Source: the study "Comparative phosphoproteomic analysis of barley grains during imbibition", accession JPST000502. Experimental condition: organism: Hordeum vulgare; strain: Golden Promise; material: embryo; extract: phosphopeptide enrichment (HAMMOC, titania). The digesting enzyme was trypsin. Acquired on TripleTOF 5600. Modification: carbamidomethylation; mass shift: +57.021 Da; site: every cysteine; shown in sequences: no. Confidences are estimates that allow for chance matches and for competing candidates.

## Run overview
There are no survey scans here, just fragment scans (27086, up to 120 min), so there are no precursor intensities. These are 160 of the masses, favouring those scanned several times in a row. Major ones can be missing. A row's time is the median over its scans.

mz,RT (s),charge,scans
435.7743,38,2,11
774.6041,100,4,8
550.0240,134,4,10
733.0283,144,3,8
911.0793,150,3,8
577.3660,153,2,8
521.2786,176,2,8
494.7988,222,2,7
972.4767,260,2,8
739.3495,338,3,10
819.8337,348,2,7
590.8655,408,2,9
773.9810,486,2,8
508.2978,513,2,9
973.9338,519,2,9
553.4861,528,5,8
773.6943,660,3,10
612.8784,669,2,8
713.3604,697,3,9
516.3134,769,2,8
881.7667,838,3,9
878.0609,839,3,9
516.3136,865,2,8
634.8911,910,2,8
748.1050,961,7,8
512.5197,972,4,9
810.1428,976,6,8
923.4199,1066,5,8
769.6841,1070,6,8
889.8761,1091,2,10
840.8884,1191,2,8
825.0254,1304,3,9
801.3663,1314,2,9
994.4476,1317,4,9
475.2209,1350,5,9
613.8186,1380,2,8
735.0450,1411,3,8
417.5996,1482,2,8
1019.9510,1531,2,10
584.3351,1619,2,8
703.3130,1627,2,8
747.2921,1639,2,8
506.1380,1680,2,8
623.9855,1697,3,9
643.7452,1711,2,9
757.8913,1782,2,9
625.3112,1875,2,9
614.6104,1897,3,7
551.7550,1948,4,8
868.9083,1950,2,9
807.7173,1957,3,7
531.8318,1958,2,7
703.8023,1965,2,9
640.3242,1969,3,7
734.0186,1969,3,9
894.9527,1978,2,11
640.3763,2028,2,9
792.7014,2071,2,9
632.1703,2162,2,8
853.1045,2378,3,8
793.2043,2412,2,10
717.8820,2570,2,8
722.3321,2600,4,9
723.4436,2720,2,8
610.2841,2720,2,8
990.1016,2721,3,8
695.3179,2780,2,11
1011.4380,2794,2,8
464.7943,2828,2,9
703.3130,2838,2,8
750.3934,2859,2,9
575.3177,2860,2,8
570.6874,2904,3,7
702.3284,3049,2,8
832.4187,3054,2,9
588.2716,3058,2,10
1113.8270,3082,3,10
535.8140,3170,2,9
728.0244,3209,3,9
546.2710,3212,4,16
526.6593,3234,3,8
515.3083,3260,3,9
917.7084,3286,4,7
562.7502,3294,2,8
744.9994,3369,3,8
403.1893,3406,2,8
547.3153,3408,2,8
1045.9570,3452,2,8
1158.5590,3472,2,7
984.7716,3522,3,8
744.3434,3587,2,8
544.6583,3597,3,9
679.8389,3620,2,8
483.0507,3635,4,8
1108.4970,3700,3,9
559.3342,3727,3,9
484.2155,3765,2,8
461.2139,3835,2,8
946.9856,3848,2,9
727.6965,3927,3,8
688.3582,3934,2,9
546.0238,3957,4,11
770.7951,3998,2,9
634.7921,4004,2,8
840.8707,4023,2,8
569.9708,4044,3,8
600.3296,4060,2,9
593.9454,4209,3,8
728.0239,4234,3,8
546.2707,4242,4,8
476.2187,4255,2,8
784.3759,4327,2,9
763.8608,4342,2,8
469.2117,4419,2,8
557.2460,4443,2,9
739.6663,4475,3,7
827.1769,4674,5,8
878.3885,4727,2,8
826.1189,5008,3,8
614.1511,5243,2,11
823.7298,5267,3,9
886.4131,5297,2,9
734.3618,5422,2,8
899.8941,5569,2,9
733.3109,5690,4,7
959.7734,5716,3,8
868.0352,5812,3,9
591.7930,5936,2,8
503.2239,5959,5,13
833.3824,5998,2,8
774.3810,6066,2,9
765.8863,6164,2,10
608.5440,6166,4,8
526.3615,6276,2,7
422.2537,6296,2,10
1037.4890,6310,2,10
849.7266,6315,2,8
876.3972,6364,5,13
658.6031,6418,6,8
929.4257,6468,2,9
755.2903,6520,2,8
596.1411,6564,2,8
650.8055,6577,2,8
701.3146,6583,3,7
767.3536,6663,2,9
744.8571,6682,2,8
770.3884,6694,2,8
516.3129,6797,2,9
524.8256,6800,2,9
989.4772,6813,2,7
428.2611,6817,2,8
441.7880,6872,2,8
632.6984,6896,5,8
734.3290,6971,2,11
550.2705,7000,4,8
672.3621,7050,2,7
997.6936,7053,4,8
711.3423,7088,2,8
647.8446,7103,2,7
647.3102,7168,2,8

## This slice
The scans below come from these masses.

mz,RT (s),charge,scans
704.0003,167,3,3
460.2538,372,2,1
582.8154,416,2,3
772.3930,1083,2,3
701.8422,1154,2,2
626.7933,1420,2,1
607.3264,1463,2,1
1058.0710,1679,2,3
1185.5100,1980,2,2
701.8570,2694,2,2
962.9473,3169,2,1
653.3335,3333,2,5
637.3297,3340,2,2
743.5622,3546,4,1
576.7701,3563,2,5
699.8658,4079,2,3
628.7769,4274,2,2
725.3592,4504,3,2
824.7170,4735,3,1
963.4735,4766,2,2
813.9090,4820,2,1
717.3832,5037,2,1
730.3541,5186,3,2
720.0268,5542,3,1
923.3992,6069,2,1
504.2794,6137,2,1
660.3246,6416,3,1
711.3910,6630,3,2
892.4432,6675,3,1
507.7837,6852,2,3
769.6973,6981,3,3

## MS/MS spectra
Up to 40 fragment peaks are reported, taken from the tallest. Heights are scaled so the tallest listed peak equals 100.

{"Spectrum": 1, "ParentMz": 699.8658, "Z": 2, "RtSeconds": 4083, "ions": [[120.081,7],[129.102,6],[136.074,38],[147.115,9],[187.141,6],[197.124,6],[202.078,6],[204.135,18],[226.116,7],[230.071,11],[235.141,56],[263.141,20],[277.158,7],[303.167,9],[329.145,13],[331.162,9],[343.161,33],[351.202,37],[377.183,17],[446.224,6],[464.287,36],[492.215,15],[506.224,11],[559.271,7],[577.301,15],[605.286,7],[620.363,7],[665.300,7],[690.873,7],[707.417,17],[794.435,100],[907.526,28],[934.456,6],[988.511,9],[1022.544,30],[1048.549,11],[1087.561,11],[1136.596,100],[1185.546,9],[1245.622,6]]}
Top candidate: YVNDLSSGVIFGK - 99%
Ions assigned:
y1	147.115
y2	204.135
y3	351.202
y4	464.287
y7	707.417
y8	794.435
y9	907.526
y10	1022.544
y11	1136.596
b2	263.141
b3	377.183
b4	492.215
b5	605.286
b10	1048.549
y1-H2O	129.102
a2	235.141
a5	577.301
precursor-H2O²⁺	690.873
internal VND	329.145
internal SSGV	331.162
internal NDL	343.161
F immonium	120.081
Y immonium	136.074

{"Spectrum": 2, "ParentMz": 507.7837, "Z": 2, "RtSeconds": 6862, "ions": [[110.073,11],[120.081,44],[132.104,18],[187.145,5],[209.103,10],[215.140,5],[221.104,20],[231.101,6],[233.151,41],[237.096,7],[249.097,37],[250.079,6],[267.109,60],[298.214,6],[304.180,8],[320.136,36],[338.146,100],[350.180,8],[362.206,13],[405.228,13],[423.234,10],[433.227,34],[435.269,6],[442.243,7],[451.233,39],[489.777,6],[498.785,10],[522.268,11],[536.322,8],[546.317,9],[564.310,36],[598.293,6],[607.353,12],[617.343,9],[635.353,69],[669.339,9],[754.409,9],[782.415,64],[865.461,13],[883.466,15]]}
Top candidate: no reliable match

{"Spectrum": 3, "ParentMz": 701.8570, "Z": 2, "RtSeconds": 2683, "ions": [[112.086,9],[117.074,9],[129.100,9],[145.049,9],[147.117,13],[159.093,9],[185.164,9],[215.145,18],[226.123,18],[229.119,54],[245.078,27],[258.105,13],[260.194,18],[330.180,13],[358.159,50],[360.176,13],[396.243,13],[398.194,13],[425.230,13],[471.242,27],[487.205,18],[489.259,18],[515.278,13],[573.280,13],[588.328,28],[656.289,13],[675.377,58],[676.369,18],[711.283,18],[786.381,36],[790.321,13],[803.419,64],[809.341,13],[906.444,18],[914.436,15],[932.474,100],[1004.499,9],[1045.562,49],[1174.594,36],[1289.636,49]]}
Top candidate: IDELEQSVNDLK - 99%
Ions assigned:
y2	260.194
y4	489.259
y5	588.328
y6	675.377
y7	803.419
y8	932.474
y9	1045.562
y10	1174.594
y11	1289.636
b2	229.119
b3	358.159
b4	471.242
b8	914.436
y1-H2O	129.100
internal DE	245.078
internal EQ	258.105
internal DELE	487.205

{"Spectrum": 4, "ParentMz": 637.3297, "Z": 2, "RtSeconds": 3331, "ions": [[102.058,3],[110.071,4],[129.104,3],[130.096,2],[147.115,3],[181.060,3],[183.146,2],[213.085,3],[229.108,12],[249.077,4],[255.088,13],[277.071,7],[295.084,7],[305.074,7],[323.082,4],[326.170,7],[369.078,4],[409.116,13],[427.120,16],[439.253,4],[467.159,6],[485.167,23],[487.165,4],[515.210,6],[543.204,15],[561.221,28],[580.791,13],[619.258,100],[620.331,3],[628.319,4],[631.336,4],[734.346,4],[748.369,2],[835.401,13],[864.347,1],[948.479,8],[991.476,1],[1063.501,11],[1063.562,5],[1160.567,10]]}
Top candidate: LPDLSGAMVNEK - 90%
Ions assigned:
y1	147.115
y7	748.369
y8	835.401
y9	948.479
y10	1063.501
y11	1160.567
y11²⁺	580.791
b3	326.170
b4	439.253
y1-H2O	129.104
a2	183.146
precursor-H2O²⁺	628.319

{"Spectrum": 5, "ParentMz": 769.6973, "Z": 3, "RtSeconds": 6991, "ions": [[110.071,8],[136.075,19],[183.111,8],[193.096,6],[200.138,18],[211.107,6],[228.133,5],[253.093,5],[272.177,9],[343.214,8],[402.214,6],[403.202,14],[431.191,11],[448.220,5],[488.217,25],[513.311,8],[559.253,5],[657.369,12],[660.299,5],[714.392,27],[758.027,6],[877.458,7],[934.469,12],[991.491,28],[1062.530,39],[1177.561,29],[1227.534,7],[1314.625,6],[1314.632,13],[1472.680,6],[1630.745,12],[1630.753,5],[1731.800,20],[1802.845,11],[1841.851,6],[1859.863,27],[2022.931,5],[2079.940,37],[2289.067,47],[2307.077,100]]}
Top candidate: QVGYGATGTGTHDAGGYGGSGIAPR - 99%
Ions assigned:
y2	272.177
y3	343.214
y5	513.311
y7	657.369
y8	714.392
y9	877.458
y10	934.469
y11	991.491
y12	1062.530
y13	1177.561
y14	1314.625
y16	1472.680
y18	1630.753
y19	1731.800
y20	1802.845
y21	1859.863
y22	2022.931
y23	2079.940
b2	228.133
b4	448.220
y21-H2O	1841.851
b2-NH3	211.107
b4-NH3	431.191
b5-NH3	488.217
b6-NH3	559.253
b7-NH3	660.299
b13-H2O	1227.534
a2	200.138
precursor	2307.077
internal HD	253.093
H immonium	110.071
Y immonium	136.075

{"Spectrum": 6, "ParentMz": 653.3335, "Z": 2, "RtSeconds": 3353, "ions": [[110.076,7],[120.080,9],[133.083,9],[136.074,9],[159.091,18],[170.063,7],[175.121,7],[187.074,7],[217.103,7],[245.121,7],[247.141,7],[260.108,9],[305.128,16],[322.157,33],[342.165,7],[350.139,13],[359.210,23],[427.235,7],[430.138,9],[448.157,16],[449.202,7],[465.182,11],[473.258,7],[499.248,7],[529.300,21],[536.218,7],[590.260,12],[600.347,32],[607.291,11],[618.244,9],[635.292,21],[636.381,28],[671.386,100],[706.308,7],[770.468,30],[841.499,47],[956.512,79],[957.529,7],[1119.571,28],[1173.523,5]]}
Top candidate: WYDAVAAAVSPR - 99%
Ions assigned:
y1	175.121
y3	359.210
y5	529.300
y6	600.347
y7	671.386
y8	770.468
y9	841.499
y10	956.512
y11	1119.571
b3	465.182
b4	536.218
b5	635.292
b6	706.308
a2	322.157
a5	607.291
internal DA	187.074
internal YDA	350.139
Y immonium	136.074
W immonium	159.091

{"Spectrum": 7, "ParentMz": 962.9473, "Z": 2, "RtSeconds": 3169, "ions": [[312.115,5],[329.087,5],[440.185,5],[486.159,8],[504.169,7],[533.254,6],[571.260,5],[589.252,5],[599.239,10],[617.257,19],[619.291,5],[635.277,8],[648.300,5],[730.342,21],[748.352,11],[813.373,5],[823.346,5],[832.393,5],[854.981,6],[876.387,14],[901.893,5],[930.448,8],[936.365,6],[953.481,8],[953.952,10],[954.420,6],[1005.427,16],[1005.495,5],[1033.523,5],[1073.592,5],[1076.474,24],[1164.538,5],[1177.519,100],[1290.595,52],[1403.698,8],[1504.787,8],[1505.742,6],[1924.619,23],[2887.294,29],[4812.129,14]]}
Top candidate: ESGM(ox)TLITAEDLDDAAEK - 90%
Ions assigned:
y5	533.254
y8	876.387
y9	1005.427
y10	1076.474
y11	1177.519
y12	1290.595
y13	1403.698
b6	635.277
b7	748.352
b5-H2O	504.169
b6-H2O	617.257
b7-H2O	730.342
precursor-NH3²⁺	954.420

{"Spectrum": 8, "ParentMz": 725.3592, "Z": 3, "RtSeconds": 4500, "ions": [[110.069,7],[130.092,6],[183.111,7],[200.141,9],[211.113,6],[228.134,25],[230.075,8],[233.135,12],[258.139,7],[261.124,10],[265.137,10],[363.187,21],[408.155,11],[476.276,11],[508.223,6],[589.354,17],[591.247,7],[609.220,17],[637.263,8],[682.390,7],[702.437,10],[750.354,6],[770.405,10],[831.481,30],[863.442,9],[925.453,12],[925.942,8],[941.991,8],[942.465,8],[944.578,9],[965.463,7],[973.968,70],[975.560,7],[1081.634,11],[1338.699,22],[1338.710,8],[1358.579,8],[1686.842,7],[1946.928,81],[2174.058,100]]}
Top candidate: INPYM(ox)SNPCHIELILSEK - 99%
Ions assigned:
y3	363.187
y4	476.276
y5	589.354
y6	702.437
y7	831.481
y8	944.578
y9	1081.634
y11	1338.710
y13²⁺	770.405
y14	1686.842
y15²⁺	925.453
y16	1946.928
y16²⁺	973.968
b2	228.134
y16-NH3²⁺	965.463
a2	200.141
precursor	2174.058
internal PY	261.124
H immonium	110.069

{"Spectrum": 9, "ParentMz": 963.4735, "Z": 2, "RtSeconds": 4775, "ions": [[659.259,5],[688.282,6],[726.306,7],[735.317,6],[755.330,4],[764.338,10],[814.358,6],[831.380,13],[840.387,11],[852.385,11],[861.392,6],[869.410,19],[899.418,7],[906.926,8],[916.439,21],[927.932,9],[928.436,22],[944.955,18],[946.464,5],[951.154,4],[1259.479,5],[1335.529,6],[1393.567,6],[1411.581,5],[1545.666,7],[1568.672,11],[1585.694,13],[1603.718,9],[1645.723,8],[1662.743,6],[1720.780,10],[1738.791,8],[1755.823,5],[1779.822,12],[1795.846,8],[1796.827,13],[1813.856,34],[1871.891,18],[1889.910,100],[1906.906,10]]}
Top candidate: none found

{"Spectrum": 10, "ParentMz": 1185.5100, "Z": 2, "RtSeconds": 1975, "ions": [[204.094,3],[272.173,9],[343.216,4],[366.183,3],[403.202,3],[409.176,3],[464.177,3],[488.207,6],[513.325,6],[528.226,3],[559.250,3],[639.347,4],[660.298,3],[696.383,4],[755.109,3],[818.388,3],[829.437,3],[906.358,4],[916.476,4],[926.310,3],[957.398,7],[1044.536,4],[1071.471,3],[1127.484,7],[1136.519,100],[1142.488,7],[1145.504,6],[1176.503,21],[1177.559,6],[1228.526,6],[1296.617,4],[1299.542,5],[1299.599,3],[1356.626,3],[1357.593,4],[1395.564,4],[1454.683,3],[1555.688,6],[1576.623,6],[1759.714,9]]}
Top candidate: (pyro)-QVGYGATGTGTHDAGGYGGS(ph)GIAPR - 99%
Ions assigned:
y2	272.173
y11	1071.471
y12	1142.488
b5	488.207
b6	559.250
b7	660.298
b13	1228.526
b14	1299.542
y7-H3PO4	639.347
y8-H3PO4	696.383
y10-H3PO4	916.476
y12-H3PO4	1044.536
y14-H3PO4	1296.617
y16-H3PO4	1454.683
b20-H3PO4	1759.714
precursor-H3PO4²⁺	1136.519
precursor-H2O²⁺	1176.503

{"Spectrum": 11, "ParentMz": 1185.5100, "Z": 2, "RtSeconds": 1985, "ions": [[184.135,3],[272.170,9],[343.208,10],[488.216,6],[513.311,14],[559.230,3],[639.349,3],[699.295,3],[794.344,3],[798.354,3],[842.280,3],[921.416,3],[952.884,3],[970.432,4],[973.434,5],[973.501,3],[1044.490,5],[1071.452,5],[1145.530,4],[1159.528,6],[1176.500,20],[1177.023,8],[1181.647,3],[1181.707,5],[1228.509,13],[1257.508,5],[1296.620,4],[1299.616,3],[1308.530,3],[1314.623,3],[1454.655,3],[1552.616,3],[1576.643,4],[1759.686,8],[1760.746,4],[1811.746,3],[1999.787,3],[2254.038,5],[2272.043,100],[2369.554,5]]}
Same precursor as scan 10 and at about the same time. The peaks in common include that scan's b5, b13, y2 and y11.
Top candidate: (pyro)-QVGYGATGTGTHDAGGYGGS(ph)GIAPR - 99%
Ions assigned:
y2	272.170
y3	343.208
y5	513.311
y8	794.344
y11	1071.452
y13	1257.508
y16	1552.616
y19	1811.746
y21²⁺	970.432
b5	488.216
b13	1228.509
b17	1576.643
y7-H3PO4	639.349
y11-H3PO4	973.501
y13-H3PO4	1159.528
y14-H3PO4	1296.620
y16-H3PO4	1454.655
y21-H3PO4²⁺	921.416
b8-H2O	699.295
b20-H3PO4	1759.686
precursor-H2O²⁺	1176.500

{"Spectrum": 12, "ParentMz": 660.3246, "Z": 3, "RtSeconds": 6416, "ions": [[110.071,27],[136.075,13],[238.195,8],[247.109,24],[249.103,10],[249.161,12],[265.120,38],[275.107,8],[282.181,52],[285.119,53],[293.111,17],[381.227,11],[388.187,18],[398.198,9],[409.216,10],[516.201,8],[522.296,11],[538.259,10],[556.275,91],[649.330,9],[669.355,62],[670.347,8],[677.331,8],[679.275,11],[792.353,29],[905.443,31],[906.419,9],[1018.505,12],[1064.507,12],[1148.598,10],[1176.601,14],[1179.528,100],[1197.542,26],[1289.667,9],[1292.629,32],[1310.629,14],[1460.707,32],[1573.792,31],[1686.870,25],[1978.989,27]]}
Top candidate: EYLLYREDDILGTLHE - 90%
Ions assigned:
y2	285.119
y3	398.198
y5	556.275
y6	669.355
y11²⁺	649.330
y12	1460.707
y13	1573.792
y14	1686.870
b2	293.111
b9	1197.542
b10	1310.629
y5-H2O	538.259
b2-H2O	275.107
b3-H2O	388.187
b8-H2O	1064.507
b9-H2O	1179.528
b10-H2O	1292.629
a2	265.120
precursor	1978.989
internal GTLH	409.216
internal REDD	516.201
H immonium	110.071
Y immonium	136.075

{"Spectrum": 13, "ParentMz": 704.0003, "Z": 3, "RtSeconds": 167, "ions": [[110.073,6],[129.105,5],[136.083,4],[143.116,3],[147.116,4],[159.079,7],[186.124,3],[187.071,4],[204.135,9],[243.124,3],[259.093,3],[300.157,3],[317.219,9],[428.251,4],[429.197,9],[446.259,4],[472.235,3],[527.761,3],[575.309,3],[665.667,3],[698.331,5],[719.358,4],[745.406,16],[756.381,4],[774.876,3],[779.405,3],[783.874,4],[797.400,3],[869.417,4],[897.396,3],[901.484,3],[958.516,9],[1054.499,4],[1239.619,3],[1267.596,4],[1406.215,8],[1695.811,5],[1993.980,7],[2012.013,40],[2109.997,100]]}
Top candidate: DAAS(ph)KREEGQGGVGLEEIGK - 99%
Ions assigned:
y1	147.116
y2	204.135
y3	317.219
y4	446.259
y5	575.309
y7	745.406
y9	901.484
y10	958.516
y15²⁺	779.405
b2	187.071
b17²⁺	897.396
y2-H2O	186.124
y4-H2O	428.251
b8-H3PO4	869.417
b10-H3PO4	1054.499
b13-H3PO4	1267.596
b15-H3PO4²⁺	719.358
b16-H3PO4²⁺	783.874
b17-H3PO4	1695.811
a2	159.079
precursor-NH3³⁺	698.331
precursor	2109.997
internal GLE	300.157
internal GLEE	429.197

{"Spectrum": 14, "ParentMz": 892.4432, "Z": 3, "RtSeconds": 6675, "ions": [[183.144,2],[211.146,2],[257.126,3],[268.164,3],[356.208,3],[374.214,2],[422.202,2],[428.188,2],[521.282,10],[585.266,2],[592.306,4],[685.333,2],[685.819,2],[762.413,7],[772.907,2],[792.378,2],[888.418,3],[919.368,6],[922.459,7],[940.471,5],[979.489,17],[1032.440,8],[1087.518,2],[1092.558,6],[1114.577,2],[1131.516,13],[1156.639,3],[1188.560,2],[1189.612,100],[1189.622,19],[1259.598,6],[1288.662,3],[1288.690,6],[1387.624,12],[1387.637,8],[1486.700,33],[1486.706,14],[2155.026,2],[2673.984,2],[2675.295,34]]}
Top candidate: DANFYGGHGIVGAQVPLGCGLAFAQR - 99%
Ions assigned:
y3	374.214
y4	521.282
y7	762.413
y8	922.459
y9	979.489
y10	1092.558
y11	1189.612
y12	1288.690
y15²⁺	772.907
y22²⁺	1114.577
b9	919.368
b10	1032.440
b11	1131.516
b12	1188.560
b13	1259.598
b14	1387.637
b15	1486.706
b16²⁺	792.378
b22	2155.026
b14-NH3²⁺	685.819
precursor	2675.295
internal GAQ	257.126
internal PLG	268.164

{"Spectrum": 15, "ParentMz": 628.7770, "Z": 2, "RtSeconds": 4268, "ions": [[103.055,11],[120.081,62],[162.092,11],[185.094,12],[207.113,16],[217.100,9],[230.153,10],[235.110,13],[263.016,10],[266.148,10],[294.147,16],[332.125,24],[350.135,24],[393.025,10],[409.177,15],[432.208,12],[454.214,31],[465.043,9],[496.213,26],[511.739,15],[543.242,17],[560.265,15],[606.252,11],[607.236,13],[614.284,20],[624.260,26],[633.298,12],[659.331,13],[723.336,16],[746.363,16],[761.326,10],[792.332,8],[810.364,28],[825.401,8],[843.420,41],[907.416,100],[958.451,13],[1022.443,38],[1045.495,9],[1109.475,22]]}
Top candidate: FSDPSVQSDM(ox)K - 99%
Ions assigned:
y2	294.147
y3	409.177
y4	496.213
y5	624.260
y6	723.336
y7	810.364
y8	907.416
y8²⁺	454.214
y9	1022.443
y10	1109.475
b2	235.110
b3	350.135
b6	633.298
y4-CH4SO	432.208
y5-CH4SO	560.265
y5-H2O	606.252
y5-NH3	607.236
y6-CH4SO	659.331
y8-CH4SO	843.420
y9-CH4SO	958.451
b2-H2O	217.100
b3-H2O	332.125
a2	207.113
internal PS	185.094
F immonium	120.081

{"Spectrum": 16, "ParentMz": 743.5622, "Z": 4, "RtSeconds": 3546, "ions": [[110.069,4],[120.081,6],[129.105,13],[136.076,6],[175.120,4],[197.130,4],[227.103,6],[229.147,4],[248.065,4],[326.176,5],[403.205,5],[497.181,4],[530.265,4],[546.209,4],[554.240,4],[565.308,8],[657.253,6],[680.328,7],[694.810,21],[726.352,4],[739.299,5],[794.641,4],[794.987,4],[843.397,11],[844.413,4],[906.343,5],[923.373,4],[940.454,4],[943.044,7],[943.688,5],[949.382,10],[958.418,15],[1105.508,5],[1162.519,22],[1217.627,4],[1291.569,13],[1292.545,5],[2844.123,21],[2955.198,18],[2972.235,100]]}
Top candidate: not identified

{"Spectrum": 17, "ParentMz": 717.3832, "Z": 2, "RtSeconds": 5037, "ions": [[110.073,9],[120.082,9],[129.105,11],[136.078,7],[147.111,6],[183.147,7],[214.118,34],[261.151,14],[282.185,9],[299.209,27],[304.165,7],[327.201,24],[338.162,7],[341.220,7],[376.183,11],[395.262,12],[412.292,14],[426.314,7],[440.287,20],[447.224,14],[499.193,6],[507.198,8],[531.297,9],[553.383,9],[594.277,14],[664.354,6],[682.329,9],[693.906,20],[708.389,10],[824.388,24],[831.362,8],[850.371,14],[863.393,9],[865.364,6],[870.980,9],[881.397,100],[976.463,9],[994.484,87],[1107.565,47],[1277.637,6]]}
Top candidate: GVGLIIGTEFADNK - 95%
Ions assigned:
y1	147.111
y2	261.151
y3	376.183
y4	447.224
y5	594.277
y7	824.388
y8	881.397
y9	994.484
y10	1107.565
b3	214.118
b4	327.201
b5	440.287
y8-H2O	863.393
y9-H2O	976.463
a2	129.105
a4	299.209
a5	412.292
precursor-H2O²⁺	708.389
F immonium	120.082

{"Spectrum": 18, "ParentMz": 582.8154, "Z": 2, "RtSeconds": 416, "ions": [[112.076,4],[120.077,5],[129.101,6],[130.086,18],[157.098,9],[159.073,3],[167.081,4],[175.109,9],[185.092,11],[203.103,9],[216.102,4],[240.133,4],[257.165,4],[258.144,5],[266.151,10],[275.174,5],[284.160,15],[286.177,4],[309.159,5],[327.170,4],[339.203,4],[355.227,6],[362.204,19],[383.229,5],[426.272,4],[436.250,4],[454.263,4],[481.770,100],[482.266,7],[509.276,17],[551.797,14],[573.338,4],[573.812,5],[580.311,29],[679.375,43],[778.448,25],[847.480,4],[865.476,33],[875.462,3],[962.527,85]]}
Top candidate: TTPSVVAFSQK - 99%
Ions assigned:
y2	275.174
y3	362.204
y4	509.276
y5	580.311
y6	679.375
y7	778.448
y8	865.476
y9	962.527
y9²⁺	481.770
b2	203.103
y1-H2O	129.101
y1-NH3	130.086
y2-NH3	258.144
y8-H2O	847.480
b2-H2O	185.092
a2	175.109
precursor-H2O²⁺	573.812
internal PSV-H2O	266.151
internal PSV	284.160
internal SVV	286.177
internal PSVV	383.229

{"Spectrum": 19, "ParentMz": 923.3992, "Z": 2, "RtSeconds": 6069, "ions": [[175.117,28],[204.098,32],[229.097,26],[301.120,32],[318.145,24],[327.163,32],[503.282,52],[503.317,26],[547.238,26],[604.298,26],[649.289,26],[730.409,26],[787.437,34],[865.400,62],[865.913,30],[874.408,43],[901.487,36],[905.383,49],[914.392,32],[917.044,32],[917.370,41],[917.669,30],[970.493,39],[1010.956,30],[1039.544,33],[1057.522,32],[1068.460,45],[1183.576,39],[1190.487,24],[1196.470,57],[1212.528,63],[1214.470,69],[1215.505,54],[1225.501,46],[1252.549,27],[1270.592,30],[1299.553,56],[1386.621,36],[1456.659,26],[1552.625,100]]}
Top candidate: GLSDSSSGSS(ph)NGNLQTVR - 90%; else GLSDSSSGS(ph)SNGNLQTVR - 5%
The peaks do not settle the modification site.
Ions assigned (best match):
y1	175.117
y4	503.282
y6	730.409
y7	787.437
y8	901.487
y9	1068.460
y11	1212.528
y12	1299.553
y13	1386.621
b6	547.238
y9-H3PO4	970.493
y10-H3PO4	1057.522
precursor-H3PO4²⁺	874.408
precursor-H2O²⁺	914.392

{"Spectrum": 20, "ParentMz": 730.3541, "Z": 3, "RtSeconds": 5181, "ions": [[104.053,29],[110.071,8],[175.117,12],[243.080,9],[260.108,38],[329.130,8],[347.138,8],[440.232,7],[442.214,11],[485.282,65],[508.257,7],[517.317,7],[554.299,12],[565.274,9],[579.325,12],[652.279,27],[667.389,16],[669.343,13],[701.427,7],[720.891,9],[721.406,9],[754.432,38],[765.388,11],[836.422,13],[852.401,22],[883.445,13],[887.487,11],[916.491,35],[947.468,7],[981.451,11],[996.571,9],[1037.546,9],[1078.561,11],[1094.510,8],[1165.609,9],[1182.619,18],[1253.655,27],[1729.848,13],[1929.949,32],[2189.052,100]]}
Top candidate: MQSLAGLHADALESLS(ph)PNVR - 99%
Ions assigned:
y1	175.117
y4	485.282
y5	652.279
y7	852.401
y8	981.451
y9	1094.510
y16	1729.848
y18	1929.949
b2	260.108
b3	347.138
b13²⁺	669.343
y5-H3PO4	554.299
y6-H3PO4	667.389
y7-H3PO4	754.432
y11-H3PO4	1182.619
y12-H3PO4	1253.655
y18-H3PO4²⁺	916.491
b2-NH3	243.080
b3-H2O	329.130
b4-H2O	442.214
precursor	2189.052
M immonium	104.053
H immonium	110.071

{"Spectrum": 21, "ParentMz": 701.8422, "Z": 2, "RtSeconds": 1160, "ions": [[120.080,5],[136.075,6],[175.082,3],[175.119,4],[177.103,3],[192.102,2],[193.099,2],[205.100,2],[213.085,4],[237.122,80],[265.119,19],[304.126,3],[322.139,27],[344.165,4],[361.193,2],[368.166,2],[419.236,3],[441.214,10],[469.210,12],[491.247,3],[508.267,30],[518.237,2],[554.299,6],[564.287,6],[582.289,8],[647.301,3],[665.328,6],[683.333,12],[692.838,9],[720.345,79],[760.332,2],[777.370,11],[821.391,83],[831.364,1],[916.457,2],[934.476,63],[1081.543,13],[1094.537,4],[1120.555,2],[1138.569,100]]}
Top candidate: TYGFLTPDFWR - 99%
Ions assigned:
y1	175.119
y2	361.193
y3	508.267
y5	720.345
y6	821.391
y7	934.476
y8	1081.543
y9	1138.569
b2	265.119
b3	322.139
b4	469.210
b5	582.289
b6	683.333
y2-NH3	344.165
y3-NH3	491.247
y7-H2O	916.457
y9-H2O	1120.555
b3-H2O	304.126
b5-H2O	564.287
b6-H2O	665.328
a2	237.122
a4	441.214
a5	554.299
precursor-H2O²⁺	692.838
internal PD	213.085
F immonium	120.080
Y immonium	136.075

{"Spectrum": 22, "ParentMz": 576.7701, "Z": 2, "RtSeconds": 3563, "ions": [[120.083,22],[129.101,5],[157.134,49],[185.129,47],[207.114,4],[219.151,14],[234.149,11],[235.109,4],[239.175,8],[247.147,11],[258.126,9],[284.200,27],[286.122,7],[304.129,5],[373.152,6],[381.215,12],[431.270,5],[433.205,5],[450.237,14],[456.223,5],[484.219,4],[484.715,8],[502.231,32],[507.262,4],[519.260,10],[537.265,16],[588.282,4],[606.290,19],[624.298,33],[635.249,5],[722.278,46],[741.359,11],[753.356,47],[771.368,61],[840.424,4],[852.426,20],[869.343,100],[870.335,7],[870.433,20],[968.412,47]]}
Top candidate: ALVFSSS(ph)FSK - 85%; else ALVFSS(ph)SFSK - 5%; else ALVFSSSFS(ph)K - 5%
The peaks do not settle the modification site.
Ions assigned (best match):
y2	234.149
y3	381.215
y5	635.249
y6	722.278
y7	869.343
y8	968.412
y8²⁺	484.715
b2	185.129
b3	284.200
b4	431.270
y4-H3PO4	450.237
y5-H3PO4	537.265
y6-H3PO4	624.298
y7-H3PO4	771.368
y8-H3PO4	870.433
a2	157.134
internal FS-CO	207.114
internal VF-CO	219.151
internal FS	235.109
internal VF	247.147
F immonium	120.083

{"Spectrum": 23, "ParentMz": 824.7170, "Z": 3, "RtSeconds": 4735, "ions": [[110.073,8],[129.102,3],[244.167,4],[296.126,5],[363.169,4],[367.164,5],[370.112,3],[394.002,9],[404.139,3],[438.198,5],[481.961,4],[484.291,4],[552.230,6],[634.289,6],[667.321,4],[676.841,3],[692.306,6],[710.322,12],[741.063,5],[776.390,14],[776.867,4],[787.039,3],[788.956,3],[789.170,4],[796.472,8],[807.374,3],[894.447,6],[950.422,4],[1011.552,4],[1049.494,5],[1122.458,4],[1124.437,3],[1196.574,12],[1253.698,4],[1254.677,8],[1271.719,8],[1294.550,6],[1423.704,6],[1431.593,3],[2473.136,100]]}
Top candidate: DGGSSFSFQHAPGGFVALERT(ph)PK - 60%
Ions assigned:
y2	244.167
y5	710.322
y7	894.447
b5	404.139
y1-H2O	129.102
y5-H2O	692.306
y7-H3PO4	796.472
y12-H3PO4	1253.698
b11-H2O²⁺	552.230
H immonium	110.073

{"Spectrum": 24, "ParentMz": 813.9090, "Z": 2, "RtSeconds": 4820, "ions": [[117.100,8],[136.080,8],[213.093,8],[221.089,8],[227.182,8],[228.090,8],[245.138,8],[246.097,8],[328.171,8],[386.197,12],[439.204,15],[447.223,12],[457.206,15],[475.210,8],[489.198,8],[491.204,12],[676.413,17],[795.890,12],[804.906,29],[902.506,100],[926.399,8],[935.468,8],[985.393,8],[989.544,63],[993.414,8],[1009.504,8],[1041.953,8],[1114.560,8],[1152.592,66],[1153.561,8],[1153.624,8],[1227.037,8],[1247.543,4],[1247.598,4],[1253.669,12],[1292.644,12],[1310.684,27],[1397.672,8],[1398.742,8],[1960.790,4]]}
Top candidate: GATSGTYSPEGIALFR - 90%
Ions assigned:
y6	676.413
y8	902.506
y9	989.544
y10	1152.592
y11	1253.669
y12	1310.684
b6	475.210
y12-H2O	1292.644
b6-H2O	457.206
a6	447.223
precursor-H2O²⁺	804.906

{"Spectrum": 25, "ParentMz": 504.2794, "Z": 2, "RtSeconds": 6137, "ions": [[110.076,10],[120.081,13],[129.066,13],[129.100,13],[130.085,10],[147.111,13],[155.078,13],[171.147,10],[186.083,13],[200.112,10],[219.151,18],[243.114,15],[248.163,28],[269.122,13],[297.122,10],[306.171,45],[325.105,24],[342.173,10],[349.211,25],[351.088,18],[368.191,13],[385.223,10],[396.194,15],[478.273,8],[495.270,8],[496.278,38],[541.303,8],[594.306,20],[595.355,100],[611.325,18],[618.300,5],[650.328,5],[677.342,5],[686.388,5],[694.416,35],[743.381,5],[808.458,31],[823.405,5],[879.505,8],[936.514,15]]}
Top candidate: AGANVVFTTK - 99%
Ions assigned:
y1	147.111
y2	248.163
y3	349.211
y4	496.278
y5	595.355
y6	694.416
y7	808.458
y8	879.505
y9	936.514
b2	129.066
y1-NH3	130.085
y4-H2O	478.273
b4-NH3	297.122
b5-NH3	396.194
b8-NH3	743.381
precursor-H2O²⁺	495.270
F immonium	120.081

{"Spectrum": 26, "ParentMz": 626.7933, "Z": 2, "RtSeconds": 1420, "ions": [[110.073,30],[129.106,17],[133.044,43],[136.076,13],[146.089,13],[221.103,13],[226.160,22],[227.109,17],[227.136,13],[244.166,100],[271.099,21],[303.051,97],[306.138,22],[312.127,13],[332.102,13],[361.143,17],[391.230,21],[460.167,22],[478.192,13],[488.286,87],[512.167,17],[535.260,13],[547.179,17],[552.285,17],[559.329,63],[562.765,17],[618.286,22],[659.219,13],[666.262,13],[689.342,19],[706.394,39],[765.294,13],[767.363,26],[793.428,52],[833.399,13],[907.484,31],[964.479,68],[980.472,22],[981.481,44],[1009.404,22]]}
Top candidate: AGCGNSFAPFPK - 99%
Ions assigned:
y2	244.166
y3	391.230
y4	488.286
y5	559.329
y6	706.394
y7	793.428
y8	907.484
y9	964.479
y10²⁺	562.765
b5	460.167
b8	765.294
b10	1009.404
y2-NH3	227.136
precursor-NH3²⁺	618.286
internal CGN	332.102
C(cam) immonium	133.044

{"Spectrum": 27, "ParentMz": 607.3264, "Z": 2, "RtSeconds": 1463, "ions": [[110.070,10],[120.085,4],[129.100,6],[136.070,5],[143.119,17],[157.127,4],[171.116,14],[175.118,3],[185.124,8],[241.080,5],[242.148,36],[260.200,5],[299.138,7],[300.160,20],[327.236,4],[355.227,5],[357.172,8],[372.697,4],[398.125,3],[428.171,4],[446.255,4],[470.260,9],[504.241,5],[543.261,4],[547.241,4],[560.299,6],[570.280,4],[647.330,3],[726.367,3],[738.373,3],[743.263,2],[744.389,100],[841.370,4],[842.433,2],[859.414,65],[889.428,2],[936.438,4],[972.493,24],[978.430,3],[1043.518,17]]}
Top candidate: GLALDPSNEGLK - 99%
Ions assigned:
y2	260.200
y4	446.255
y5	560.299
y6	647.330
y7	744.389
y7²⁺	372.697
y8	859.414
y9	972.493
y10	1043.518
b2	171.116
b3	242.148
b5	470.260
y1-H2O	129.100
y7-H2O	726.367
b10-H2O	936.438
a2	143.119

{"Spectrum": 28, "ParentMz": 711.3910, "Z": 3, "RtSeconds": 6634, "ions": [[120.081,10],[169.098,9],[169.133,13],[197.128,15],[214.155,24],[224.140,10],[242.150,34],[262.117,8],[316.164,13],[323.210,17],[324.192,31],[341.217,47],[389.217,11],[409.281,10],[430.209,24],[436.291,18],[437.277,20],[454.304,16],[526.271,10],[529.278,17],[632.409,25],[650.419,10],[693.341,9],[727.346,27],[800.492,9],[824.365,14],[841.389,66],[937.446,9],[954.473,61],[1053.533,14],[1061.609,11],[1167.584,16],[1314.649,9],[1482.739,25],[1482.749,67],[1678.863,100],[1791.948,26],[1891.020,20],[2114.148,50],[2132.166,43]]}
Top candidate: QLVLPVPAFNVINGGSHAGNK - 99%
Ions assigned:
y4	389.217
y5	526.271
y8	727.346
y9	841.389
y10	954.473
y11	1053.533
y12	1167.584
y13	1314.649
y14²⁺	693.341
y15	1482.749
y17	1678.863
y18	1791.948
y19	1891.020
b2	242.150
b3	341.217
b4	454.304
b6	650.419
y9-NH3	824.365
y10-NH3	937.446
b2-H2O	224.140
b3-H2O	323.210
b3-NH3	324.192
b4-H2O	436.291
b4-NH3	437.277
b6-H2O	632.409
b8-H2O	800.492
b10-H2O	1061.609
a2	214.155
precursor	2132.166
internal PA	169.098
internal PV-CO	169.133
internal PV	197.128
internal FN	262.117
internal PAF	316.164
internal VLPV	409.281
internal PAFN	430.209
internal PAFNV	529.278
F immonium	120.081

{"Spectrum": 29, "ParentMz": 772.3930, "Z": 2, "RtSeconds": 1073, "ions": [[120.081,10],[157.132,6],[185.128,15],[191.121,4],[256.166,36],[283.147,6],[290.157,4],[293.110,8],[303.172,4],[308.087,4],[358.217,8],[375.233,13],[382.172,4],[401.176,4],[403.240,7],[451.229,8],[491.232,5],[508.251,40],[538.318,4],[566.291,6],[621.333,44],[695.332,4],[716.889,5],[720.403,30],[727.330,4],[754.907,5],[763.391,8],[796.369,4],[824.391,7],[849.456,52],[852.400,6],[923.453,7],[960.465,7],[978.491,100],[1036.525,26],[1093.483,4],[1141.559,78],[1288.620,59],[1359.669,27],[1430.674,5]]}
Top candidate: LAAFYEEVLGFER - 99%
Ions assigned:
y3	451.229
y4	508.251
y5	621.333
y6	720.403
y7	849.456
y8	978.491
y9	1141.559
y10	1288.620
y11	1359.669
y12	1430.674
b2	185.128
b3	256.166
b4	403.240
b5	566.291
b6	695.332
b7	824.391
b8	923.453
b9	1036.525
y4-NH3	491.232
y8-H2O	960.465
a2	157.132
precursor-H2O²⁺	763.391
internal YE	293.110
F immonium	120.081

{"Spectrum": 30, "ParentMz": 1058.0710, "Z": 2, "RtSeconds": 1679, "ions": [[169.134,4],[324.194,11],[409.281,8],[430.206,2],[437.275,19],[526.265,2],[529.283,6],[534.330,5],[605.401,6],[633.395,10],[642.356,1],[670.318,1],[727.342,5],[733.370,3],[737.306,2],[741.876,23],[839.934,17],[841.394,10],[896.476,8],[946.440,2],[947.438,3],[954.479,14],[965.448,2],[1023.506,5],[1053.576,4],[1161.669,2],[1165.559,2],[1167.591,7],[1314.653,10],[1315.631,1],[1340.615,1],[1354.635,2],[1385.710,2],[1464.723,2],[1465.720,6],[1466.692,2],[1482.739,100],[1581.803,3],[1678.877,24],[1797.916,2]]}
Relative to scan 28, the neutral mass is about 17.02 Da lighter. The peaks in common include that scan's y5, y8, y9, y10, y12, y13, y15 and y17. Moved by the same mass: scan 28's b3 to 324.194, b4 to 437.275, b6 to 633.395.
Top candidate: (pyro)-QLVLPVPAFNVINGGSHAGNK - 99%
Ions assigned:
y5	526.265
y7	670.318
y8	727.342
y9	841.394
y10	954.479
y12	1167.591
y13	1314.653
y14	1385.710
y15	1482.739
y15²⁺	741.876
y16	1581.803
y17	1678.877
y17²⁺	839.934
y18²⁺	896.476
b3	324.194
b4	437.275
b5	534.330
b6	633.395
b11	1161.669
y15-H2O	1464.723
y15-NH3	1465.720
y15-NH3²⁺	733.370
a4	409.281
a6	605.401
internal PAFN	430.206
internal PAFNVI	642.356

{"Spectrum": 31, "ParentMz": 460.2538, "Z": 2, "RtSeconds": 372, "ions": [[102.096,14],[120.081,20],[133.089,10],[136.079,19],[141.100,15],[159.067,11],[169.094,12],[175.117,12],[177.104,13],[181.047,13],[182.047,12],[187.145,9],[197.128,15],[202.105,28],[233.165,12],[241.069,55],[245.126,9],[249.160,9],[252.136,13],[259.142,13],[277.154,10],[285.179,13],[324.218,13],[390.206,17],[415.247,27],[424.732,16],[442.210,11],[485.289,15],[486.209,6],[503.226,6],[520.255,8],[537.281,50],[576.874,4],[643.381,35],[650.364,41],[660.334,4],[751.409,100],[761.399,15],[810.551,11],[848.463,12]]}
Top candidate: APTLFNTR - 99%
Ions assigned:
y1	175.117
y3	390.206
y4	537.281
y5	650.364
y6	751.409
y7	848.463
y7²⁺	424.732
b2	169.094
y2-NH3	259.142
y4-NH3	520.255
b3-H2O	252.136
a2	141.100
F immonium	120.081

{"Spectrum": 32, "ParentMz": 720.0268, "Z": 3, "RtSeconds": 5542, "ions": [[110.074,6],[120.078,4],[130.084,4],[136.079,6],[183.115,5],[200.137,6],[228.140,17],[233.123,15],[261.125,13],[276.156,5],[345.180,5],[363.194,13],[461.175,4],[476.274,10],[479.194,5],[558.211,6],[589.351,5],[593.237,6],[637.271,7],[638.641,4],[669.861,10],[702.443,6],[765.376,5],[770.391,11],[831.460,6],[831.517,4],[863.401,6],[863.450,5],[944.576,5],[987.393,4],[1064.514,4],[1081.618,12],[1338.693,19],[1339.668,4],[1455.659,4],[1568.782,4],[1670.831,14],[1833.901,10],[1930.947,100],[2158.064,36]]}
Against scan 8, this peptide measures about 16.00 Da lighter. Recurring here: that scan's y3, y4, y5, y6, y8, y9, y11 and y13²⁺. Moved by the same mass: scan 8's y14 to 1670.831, y16 to 1930.947.
Top candidate: INPYMSNPCHIELILSEK - 99%
Ions assigned:
y2	276.156
y3	363.194
y4	476.274
y5	589.351
y6	702.443
y8	944.576
y9	1081.618
y11	1338.693
y11²⁺	669.861
y13²⁺	770.391
y14	1670.831
y15	1833.901
y16	1930.947
y1-NH3	130.084
y3-H2O	345.180
a2	200.137
precursor	2158.064
internal PY	261.125
internal PYMS	479.194
internal PYMSN	593.237

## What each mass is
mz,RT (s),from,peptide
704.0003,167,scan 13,DAAS(ph)KREEGQGGVGLEEIGK
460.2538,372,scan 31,APTLFNTR
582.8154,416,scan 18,TTPSVVAFSQK
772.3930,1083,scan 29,LAAFYEEVLGFER
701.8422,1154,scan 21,TYGFLTPDFWR
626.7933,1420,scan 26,AGCGNSFAPFPK
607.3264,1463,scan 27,GLALDPSNEGLK
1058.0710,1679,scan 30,(pyro)-QLVLPVPAFNVINGGSHAGNK
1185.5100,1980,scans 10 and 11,(pyro)-QVGYGATGTGTHDAGGYGGS(ph)GIAPR
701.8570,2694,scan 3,IDELEQSVNDLK
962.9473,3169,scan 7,ESGM(ox)TLITAEDLDDAAEK
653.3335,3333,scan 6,WYDAVAAAVSPR
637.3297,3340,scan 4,LPDLSGAMVNEK
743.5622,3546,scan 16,unknown
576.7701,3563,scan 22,ALVFSSS(ph)FSK (site uncertain)
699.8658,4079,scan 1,YVNDLSSGVIFGK
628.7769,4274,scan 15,FSDPSVQSDM(ox)K
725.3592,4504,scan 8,INPYM(ox)SNPCHIELILSEK
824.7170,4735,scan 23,DGGSSFSFQHAPGGFVALERT(ph)PK (uncertain)
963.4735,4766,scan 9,unknown
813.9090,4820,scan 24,GATSGTYSPEGIALFR
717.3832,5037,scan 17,GVGLIIGTEFADNK
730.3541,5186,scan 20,MQSLAGLHADALESLS(ph)PNVR
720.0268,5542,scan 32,INPYMSNPCHIELILSEK
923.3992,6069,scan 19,GLSDSSSGSS(ph)NGNLQTVR (site uncertain)
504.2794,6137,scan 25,AGANVVFTTK
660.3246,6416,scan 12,EYLLYREDDILGTLHE
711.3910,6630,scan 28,QLVLPVPAFNVINGGSHAGNK
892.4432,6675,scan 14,DANFYGGHGIVGAQVPLGCGLAFAQR
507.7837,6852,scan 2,unknown
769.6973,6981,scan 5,QVGYGATGTGTHDAGGYGGSGIAPR